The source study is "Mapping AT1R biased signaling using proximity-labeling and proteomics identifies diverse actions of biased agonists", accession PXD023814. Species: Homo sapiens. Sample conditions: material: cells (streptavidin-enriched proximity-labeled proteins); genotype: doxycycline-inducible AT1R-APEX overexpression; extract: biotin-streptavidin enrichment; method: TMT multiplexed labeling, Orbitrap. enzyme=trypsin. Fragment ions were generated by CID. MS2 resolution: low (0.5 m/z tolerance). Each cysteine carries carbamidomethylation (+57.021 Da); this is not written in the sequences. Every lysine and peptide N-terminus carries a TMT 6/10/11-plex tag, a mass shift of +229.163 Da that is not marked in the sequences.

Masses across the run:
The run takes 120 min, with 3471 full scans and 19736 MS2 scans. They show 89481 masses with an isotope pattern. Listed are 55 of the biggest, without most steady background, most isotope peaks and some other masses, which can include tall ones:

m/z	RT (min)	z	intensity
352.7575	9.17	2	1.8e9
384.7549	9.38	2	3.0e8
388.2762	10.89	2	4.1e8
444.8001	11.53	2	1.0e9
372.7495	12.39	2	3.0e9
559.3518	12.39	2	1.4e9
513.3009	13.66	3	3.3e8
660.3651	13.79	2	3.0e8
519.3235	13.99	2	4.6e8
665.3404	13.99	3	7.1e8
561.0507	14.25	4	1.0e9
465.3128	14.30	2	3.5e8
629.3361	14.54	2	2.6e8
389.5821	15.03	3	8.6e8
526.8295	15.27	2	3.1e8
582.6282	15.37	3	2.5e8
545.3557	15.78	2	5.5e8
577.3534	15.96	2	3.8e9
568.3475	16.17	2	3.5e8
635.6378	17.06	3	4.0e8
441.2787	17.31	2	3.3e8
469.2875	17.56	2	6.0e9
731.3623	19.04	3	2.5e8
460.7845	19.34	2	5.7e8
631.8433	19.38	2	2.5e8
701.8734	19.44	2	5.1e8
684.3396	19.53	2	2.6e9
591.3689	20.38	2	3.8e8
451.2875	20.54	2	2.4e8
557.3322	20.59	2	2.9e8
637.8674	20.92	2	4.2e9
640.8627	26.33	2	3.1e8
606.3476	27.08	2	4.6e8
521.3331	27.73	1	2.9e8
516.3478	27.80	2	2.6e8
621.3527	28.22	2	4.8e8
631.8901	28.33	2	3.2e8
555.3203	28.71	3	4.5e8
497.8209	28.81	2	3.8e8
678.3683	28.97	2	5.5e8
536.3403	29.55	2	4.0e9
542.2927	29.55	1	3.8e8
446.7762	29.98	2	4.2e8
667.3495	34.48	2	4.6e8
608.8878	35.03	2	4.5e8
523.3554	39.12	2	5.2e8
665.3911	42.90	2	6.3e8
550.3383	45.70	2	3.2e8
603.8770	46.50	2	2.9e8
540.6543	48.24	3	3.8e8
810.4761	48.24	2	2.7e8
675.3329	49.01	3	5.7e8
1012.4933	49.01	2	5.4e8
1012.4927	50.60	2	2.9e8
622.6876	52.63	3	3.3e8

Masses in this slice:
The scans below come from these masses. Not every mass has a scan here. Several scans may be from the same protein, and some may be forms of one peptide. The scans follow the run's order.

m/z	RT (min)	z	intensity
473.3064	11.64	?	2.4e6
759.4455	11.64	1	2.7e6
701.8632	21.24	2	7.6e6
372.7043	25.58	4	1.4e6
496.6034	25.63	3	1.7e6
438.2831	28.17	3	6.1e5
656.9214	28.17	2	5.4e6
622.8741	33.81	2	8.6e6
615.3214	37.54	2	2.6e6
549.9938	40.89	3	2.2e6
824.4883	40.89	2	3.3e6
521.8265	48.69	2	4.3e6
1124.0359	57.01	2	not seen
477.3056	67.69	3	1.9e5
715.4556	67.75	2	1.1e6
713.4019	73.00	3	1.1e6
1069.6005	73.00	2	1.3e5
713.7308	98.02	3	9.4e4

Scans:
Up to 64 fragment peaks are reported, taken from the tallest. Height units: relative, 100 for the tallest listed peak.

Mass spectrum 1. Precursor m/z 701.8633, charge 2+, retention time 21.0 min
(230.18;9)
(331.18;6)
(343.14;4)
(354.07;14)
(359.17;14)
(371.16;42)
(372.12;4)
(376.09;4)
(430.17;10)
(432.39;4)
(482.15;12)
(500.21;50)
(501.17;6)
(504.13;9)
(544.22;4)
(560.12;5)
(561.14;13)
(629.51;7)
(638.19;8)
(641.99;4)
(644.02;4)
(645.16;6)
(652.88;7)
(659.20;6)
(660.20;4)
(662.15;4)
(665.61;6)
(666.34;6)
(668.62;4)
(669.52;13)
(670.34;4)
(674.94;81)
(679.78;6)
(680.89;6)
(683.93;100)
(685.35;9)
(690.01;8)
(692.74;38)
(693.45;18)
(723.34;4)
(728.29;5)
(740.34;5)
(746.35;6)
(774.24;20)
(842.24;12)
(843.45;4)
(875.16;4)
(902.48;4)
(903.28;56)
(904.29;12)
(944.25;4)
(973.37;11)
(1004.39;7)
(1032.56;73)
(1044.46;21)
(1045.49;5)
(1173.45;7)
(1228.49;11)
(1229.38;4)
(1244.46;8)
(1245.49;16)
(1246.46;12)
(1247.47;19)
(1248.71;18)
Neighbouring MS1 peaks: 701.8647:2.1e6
Peak annotations:
y3 +PVR: 371.16
y4 +E: 500.21
y6 +VE: 728.29
y7 +N: 842.24
y8 +M: 973.37
y9 +A: 1044.46
b1 +E: 359.17
b2 +A: 430.17
b3 +M: 561.14
b5 +NV: 774.24
b6 +E: 903.28
b7 +E: 1032.56
b9 +PV: 1228.49
y3-NH3: 354.07
y4-H2O: 482.15
a1: 331.18
a5: 746.35
a7: 1004.39
p-H2O²⁺: 692.74
y3+i: 372.12
y4+i: 501.17
b6+i: 904.29
y9+i: 1045.49
b9+i: 1229.38
Match: EAMNVEEPVR
Conf.: 99%

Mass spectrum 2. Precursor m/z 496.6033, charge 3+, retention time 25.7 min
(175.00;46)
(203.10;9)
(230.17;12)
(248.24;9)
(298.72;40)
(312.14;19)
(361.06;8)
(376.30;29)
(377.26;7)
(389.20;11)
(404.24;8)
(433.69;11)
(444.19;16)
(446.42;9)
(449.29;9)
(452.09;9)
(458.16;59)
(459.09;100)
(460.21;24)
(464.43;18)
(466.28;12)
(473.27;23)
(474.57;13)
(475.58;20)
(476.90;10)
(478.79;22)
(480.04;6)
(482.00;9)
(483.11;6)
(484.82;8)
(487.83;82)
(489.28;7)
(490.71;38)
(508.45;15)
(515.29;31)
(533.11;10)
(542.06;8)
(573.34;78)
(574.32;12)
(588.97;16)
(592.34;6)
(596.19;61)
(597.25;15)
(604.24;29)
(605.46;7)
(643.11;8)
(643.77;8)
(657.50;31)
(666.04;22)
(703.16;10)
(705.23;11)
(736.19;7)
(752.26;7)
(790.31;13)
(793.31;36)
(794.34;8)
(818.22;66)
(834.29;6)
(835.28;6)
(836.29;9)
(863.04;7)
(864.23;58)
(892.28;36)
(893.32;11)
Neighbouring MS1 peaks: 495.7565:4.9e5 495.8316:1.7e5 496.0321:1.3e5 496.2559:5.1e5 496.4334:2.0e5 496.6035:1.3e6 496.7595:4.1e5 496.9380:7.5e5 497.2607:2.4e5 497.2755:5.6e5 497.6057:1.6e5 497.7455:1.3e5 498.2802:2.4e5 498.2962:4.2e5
Peak annotations:
y1 +R: 175.00
y2 +H: 312.14
y3 +F: 459.09
y3²⁺: 230.17
y4 +H: 596.19
y4²⁺: 298.72
y6 +GV: 752.26
y7²⁺ +Y: 458.16
y9²⁺ +TE: 573.34
b2 +LT: 444.19
b4 +EY: 736.19
b5 +G: 793.31
b6 +V: 892.28
b7²⁺ +H: 515.29
b8²⁺ +F: 588.97
b9²⁺ +H: 657.50
p-H2O³⁺: 490.71
y3+i: 460.21
y4+i: 597.25
b5+i: 794.34
b6+i: 893.32
Match: LTEYGVHFHR
Conf.: 99%

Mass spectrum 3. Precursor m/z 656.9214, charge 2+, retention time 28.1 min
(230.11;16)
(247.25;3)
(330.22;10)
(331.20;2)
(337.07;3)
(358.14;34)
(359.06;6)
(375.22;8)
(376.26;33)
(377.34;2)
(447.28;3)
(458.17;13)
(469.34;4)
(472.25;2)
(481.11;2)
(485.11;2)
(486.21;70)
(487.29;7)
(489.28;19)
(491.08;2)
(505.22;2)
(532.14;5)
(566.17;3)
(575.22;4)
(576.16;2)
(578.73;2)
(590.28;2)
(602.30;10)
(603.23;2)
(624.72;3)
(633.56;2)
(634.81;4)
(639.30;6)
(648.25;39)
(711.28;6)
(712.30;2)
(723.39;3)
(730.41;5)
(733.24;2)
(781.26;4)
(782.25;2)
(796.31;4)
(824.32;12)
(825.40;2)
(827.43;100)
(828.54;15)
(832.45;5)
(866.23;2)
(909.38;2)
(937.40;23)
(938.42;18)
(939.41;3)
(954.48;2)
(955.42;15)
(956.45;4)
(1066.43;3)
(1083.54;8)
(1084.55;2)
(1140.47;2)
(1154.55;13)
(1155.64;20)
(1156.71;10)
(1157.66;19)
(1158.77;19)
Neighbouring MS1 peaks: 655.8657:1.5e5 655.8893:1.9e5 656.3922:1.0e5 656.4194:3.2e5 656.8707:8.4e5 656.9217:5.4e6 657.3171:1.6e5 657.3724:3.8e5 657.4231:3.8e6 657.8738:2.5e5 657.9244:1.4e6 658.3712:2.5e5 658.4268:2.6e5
Peak annotations:
y1 +K: 376.26
y2 +L: 489.28
y3 +L: 602.30
y4 +Q: 730.41
y5 +P: 827.43
y6 +Q: 955.42
b1 +Q: 358.14
b2 +Q: 486.21
b4 +PQ: 711.28
b5 +L: 824.32
b6 +L: 937.40
y2-NH3: 472.25
b3-NH3: 566.17
a1: 330.22
a2: 458.17
p-H2O²⁺: 648.25
y1+i: 377.34
b2+i: 487.29
y3+i: 603.23
b4+i: 712.30
b5+i: 825.40
y5+i: 828.54
y6+i: 956.45
Match: QQPQLLK
Conf.: 99%

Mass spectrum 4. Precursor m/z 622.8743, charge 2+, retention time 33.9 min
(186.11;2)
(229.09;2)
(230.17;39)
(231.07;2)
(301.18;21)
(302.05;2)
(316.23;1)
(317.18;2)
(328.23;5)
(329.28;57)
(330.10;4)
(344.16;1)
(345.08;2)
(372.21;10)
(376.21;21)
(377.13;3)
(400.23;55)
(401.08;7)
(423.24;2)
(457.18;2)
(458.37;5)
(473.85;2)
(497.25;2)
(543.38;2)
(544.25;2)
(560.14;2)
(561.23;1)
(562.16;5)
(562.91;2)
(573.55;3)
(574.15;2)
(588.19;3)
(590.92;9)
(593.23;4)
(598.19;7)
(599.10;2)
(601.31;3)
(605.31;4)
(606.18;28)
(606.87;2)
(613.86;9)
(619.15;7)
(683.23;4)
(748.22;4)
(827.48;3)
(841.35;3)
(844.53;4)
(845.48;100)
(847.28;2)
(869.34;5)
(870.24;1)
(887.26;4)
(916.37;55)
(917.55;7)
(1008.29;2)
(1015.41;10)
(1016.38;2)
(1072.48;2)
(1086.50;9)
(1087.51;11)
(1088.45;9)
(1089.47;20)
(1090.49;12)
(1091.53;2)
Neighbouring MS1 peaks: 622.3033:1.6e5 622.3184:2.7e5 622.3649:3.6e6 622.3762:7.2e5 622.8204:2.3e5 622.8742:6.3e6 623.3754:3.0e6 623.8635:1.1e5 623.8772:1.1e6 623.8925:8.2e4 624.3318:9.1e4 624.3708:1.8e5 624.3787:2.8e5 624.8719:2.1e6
Peak annotations:
y1 +K: 376.21
y2 +W: 562.16
y3 +G: 619.15
y4 +E: 748.22
y5 +P: 845.48
y6 +A: 916.37
b1 +V: 329.28
b2 +A: 400.23
b5 +PEG: 683.23
b6 +W: 869.34
y3-H2O: 601.31
y5-H2O: 827.48
a1: 301.18
a2: 372.21
a6: 841.35
p-H2O²⁺: 613.86
y1+i: 377.13
b2+i: 401.08
b6+i: 870.24
y6+i: 917.55
Match: VAPEGWK
Conf.: 99%

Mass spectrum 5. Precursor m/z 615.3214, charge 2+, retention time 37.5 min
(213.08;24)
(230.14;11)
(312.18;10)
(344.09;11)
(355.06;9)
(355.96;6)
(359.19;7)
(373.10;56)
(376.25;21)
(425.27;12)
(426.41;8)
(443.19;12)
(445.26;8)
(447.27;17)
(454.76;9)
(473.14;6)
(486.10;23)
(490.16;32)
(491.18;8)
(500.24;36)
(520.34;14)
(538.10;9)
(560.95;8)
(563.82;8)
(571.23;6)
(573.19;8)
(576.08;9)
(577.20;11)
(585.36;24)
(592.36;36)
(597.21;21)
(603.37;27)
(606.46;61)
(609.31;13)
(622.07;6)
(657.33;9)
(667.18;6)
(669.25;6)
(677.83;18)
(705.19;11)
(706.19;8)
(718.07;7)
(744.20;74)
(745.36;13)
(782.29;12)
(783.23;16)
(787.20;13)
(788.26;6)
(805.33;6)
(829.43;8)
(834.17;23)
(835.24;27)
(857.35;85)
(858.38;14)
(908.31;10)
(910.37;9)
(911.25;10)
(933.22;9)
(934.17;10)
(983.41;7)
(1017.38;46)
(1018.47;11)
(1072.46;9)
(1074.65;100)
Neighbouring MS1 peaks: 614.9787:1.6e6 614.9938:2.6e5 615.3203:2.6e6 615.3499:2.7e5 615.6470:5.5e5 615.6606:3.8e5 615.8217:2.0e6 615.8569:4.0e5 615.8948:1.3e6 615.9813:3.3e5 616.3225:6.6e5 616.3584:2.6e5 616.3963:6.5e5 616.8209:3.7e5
Peak annotations:
y2 +GH: 213.08
y3 +C: 373.10
y4 +I: 486.10
y7 +GLM: 787.20
b1 +N: 344.09
b2 +V: 443.19
b3 +G: 500.24
b5 +LM: 744.20
b6 +I: 857.35
b7 +C: 1017.38
b8 +G: 1074.65
y3-H2O: 355.06
b2-H2O: 425.27
a6: 829.43
p-H2O²⁺: 606.46
b5+i: 745.36
y7+i: 788.26
b6+i: 858.38
b7+i: 1018.47
Match: NVGLMICGH
Conf.: 99%

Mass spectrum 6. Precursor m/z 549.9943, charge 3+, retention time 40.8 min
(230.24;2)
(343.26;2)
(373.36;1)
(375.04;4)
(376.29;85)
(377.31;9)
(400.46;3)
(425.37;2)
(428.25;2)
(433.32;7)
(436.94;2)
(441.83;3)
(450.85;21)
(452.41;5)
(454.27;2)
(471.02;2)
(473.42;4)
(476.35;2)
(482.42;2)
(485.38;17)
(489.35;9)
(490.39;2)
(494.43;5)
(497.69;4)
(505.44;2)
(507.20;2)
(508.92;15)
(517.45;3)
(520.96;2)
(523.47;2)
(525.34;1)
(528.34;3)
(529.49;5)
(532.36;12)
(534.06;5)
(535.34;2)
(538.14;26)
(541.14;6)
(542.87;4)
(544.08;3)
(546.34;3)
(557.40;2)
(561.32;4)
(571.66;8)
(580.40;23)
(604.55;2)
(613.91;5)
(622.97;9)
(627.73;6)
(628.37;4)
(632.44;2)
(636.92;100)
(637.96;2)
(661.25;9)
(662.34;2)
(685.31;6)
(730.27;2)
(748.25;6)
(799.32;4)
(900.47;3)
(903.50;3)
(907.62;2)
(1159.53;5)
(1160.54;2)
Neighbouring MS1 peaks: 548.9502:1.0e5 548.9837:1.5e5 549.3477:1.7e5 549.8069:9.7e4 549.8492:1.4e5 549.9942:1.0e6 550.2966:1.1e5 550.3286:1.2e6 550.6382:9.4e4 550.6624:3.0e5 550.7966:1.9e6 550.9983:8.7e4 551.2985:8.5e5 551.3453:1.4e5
Peak annotations:
y1 +K: 376.29
y2 +I: 489.35
y4 +DG: 661.25
y5 +S: 748.25
b3 +ITL: 557.40
b4 +Q: 685.31
b5 +N: 799.32
b6 +T: 900.47
b6²⁺: 450.85
b7²⁺ +S: 494.43
b9 +DG: 1159.53
b9²⁺: 580.40
b10²⁺ +I: 636.92
y3-H2O: 528.34
b6-H2O²⁺: 441.83
b7-H2O²⁺: 485.38
b8-H2O²⁺: 542.87
b9-H2O²⁺ or b9-NH3²⁺: 571.66
y1+i: 377.31
y2+i: 490.39
y4+i: 662.34
b9+i: 1160.54
Match: ITLQNTSDGIK
Conf.: 99%

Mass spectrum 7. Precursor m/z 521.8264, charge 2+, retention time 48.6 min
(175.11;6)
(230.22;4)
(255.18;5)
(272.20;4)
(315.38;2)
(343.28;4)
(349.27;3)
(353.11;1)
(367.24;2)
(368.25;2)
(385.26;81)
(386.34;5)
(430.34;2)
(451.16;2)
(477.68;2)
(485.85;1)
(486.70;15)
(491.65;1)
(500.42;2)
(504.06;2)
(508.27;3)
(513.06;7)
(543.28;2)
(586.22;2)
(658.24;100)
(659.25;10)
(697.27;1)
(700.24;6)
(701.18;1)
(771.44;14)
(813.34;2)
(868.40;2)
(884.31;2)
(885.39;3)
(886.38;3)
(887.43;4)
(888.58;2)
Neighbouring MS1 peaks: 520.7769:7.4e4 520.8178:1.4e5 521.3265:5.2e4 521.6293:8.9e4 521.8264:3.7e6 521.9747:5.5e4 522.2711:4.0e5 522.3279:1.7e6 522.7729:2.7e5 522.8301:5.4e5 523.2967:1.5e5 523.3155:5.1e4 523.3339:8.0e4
Peak annotations:
y1 +R: 175.11
y2 +P: 272.20
y3 +L: 385.26
y4 +D: 500.42
b1 +I: 343.28
b4 +SLD: 658.24
b5 +L: 771.44
y2-NH3: 255.18
y3-H2O: 367.24
a1: 315.38
y3+i: 386.34
b4+i: 659.25
Match: ISLDLPR
Conf.: 98%

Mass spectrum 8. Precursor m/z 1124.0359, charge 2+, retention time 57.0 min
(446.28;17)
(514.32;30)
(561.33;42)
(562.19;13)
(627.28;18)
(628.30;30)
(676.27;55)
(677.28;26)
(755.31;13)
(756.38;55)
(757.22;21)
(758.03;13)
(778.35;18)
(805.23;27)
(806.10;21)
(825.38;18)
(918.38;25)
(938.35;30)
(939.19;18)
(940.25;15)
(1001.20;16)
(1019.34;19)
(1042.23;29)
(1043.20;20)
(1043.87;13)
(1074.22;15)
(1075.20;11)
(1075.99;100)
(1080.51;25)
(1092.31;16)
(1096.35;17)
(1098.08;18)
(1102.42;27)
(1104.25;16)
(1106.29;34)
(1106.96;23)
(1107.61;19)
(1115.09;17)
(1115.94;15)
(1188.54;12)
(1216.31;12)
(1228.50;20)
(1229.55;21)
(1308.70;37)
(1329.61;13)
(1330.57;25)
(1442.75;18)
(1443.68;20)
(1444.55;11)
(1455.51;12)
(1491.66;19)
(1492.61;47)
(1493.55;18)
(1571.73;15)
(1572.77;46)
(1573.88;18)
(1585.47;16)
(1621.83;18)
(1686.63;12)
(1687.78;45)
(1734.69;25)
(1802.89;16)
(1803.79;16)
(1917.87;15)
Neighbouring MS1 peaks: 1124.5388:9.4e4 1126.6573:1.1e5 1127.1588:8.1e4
Peak annotations:
y4: 514.32
y5 +L: 627.28
y6 +E: 756.38
y9 +GND: 1042.23
y10 +W: 1228.50
y11 +T: 1329.61
y12 +I: 1442.75
y13 +E: 1571.73
y14 +D: 1686.63
b2 +TD: 446.28
b3 +D: 561.33
b4 +D: 676.27
b5 +E: 805.23
b6 +I: 918.38
b7 +T: 1019.34
b11: 1491.66
p-H2O²⁺: 1115.09
b3+i: 562.19
b4+i: 677.28
y6+i: 757.22
y9+i: 1043.20
y12+i: 1443.68
Match: TDDDEITWGNDELPIER
Conf.: 99%

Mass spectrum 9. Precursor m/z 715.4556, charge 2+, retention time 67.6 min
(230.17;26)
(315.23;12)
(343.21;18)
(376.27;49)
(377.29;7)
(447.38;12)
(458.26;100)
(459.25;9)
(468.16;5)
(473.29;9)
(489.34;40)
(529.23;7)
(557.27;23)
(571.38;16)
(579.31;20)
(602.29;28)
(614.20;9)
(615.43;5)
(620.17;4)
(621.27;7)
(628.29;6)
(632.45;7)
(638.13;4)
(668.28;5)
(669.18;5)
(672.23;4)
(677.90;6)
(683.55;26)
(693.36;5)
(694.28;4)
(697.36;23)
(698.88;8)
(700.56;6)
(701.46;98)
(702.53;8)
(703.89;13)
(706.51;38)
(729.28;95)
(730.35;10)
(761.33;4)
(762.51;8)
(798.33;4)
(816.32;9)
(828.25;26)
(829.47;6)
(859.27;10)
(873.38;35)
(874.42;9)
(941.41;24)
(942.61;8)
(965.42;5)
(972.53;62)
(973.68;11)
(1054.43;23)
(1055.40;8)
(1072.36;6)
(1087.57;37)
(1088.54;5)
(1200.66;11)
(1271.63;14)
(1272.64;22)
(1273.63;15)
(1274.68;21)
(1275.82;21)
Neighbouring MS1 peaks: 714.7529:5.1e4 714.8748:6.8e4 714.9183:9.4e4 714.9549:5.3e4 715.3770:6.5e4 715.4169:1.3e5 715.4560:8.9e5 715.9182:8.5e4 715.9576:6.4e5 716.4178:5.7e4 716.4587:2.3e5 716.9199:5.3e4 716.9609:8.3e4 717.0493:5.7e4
Peak annotations:
y1 +K: 376.27
y2 +L: 489.34
y3 +I: 602.29
y4 +V: 701.46
y5 +D: 816.32
y6 +G: 873.38
y7 +V: 972.53
y8 +D: 1087.57
b1 +I: 343.21
b2 +D: 458.26
b3 +V: 557.27
b4 +G: 614.20
b5 +D: 729.28
b6 +V: 828.25
b7 +I: 941.41
b8 +L: 1054.43
y5-H2O: 798.33
a1: 315.23
a3: 529.23
p-H2O²⁺: 706.51
y1+i: 377.29
b2+i: 459.25
y4+i: 702.53
b5+i: 730.35
y6+i: 874.42
b7+i: 942.61
y7+i: 973.68
b8+i: 1055.40
y8+i: 1088.54
Match: IDVGDVILK
Conf.: 99%

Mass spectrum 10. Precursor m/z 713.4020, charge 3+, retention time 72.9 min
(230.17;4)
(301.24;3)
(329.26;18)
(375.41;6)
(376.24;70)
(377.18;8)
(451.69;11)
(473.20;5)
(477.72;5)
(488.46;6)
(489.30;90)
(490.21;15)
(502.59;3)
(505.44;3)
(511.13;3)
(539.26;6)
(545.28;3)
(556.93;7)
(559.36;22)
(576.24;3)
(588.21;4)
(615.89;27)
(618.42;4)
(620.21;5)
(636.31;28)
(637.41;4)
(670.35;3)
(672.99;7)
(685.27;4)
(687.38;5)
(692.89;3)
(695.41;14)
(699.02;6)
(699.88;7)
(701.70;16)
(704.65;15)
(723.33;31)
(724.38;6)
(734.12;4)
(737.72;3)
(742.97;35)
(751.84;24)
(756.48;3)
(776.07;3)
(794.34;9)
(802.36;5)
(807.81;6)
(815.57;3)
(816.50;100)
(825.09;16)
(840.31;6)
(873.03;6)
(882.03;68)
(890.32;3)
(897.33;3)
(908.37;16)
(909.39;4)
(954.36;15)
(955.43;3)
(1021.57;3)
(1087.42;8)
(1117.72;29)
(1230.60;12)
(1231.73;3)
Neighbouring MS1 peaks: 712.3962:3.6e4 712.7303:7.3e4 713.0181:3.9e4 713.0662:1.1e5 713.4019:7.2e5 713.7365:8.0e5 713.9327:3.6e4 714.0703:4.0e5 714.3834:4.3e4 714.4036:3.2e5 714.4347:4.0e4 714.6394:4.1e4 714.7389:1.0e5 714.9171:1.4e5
Peak annotations:
y1 +K: 376.24
y2 +I: 489.30
y3 +F: 636.31
y4 +S: 723.33
y5 +A: 794.34
y6 +N: 908.37
y7 +I: 1021.57
b1 +V: 329.26
b3 +PL: 539.26
b6 +GDE: 840.31
b7 +G: 897.33
b8 +G: 954.36
b8²⁺: 477.72
b9 +Y: 1117.72
b9²⁺: 559.36
b10 +I: 1230.60
b10²⁺: 615.89
b11²⁺ +N: 672.99
b13²⁺ +AS: 751.84
b15²⁺ +FI: 882.03
y3-H2O: 618.42
b13-H2O²⁺: 742.97
b14-H2O²⁺: 816.50
a1: 301.24
y1+i: 377.18
y2+i: 490.21
y3+i: 637.41
y4+i: 724.38
y6+i: 909.39
b8+i: 955.43
b10+i: 1231.73
Match: VPLGDEGGYINASFIK
Conf.: 99%

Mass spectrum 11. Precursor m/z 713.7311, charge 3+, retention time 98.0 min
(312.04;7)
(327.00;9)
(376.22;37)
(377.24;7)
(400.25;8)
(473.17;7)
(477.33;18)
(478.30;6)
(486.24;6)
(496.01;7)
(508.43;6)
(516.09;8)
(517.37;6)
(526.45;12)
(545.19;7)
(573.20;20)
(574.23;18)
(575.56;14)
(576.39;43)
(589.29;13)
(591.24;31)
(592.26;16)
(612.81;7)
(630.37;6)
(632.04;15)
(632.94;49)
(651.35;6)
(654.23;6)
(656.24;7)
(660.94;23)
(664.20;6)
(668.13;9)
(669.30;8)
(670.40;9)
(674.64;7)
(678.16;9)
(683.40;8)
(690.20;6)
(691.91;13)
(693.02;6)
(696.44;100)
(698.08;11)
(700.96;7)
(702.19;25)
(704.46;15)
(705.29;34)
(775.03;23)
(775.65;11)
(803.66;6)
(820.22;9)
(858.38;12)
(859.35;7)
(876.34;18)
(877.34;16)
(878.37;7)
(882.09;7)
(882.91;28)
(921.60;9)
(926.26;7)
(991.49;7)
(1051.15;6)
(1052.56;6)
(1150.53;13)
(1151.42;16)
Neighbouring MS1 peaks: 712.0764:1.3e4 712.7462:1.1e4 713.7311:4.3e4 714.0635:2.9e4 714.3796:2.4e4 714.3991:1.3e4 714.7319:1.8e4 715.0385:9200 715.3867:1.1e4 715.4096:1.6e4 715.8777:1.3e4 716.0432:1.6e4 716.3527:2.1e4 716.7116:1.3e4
Peak annotations:
y1 +K: 376.22
y2 +T: 477.33
y3 +N: 591.24
y4 +I: 704.46
y6 +GD: 876.34
b7²⁺: 526.45
b8 +V: 1150.53
b8²⁺: 575.56
b10²⁺ +LG: 660.94
b12²⁺ +DI: 775.03
b14²⁺ +NT: 882.91
y3-H2O: 573.20
y6-H2O: 858.38
b7-H2O²⁺: 517.37
y1+i: 377.24
y2+i: 478.30
y3+i: 592.26
y6-H2O+i: 859.35
Match: IDFSDIMVLGDINTK
Conf.: 99%

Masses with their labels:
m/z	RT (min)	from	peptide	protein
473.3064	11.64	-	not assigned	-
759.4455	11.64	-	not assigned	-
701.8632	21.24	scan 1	EAMNVEEPVR	PTPN13
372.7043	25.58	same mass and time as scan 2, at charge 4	LTEYGVHFHR	PTPN13
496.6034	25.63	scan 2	LTEYGVHFHR	PTPN13
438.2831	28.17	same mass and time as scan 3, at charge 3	QQPQLLK	PTPN13
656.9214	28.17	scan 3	QQPQLLK	PTPN13
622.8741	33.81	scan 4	VAPEGWK	PTPN13
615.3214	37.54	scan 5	NVGLMICGH	SLC12A2
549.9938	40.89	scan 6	ITLQNTSDGIK	PTPN13
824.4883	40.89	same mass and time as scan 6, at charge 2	ITLQNTSDGIK	PTPN13
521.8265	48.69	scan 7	ISLDLPR	PTPN13 (or a close relative)
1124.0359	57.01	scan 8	TDDDEITWGNDELPIER	PTPN13
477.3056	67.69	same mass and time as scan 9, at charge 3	IDVGDVILK	PTPN13
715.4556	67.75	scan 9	IDVGDVILK	PTPN13
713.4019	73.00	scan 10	VPLGDEGGYINASFIK	PTPN13
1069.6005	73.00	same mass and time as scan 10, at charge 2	VPLGDEGGYINASFIK	PTPN13
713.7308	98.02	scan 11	IDFSDIMVLGDINTK	SLC12A2

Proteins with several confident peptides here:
- Scans 1, 2, 3, 4, 6, 7, 8, 9 and 10: 9 peptides of Tyrosine-protein phosphatase non-receptor type 13 (PTPN13, Q12923). These scans cover residues 393-402, 552-558, 635-641, 773-782, 833-843, 1548-1556, 2144-2160, 2254-2269 and 2479-2485 of its 2485 residues. 1 of the peptides could also come from a close relative.
- Scans 5 and 11: 2 peptides of Solute carrier family 12 member 2 (SLC12A2, P55011). These scans cover residues 814-822 and 1081-1095 of its 1212 residues.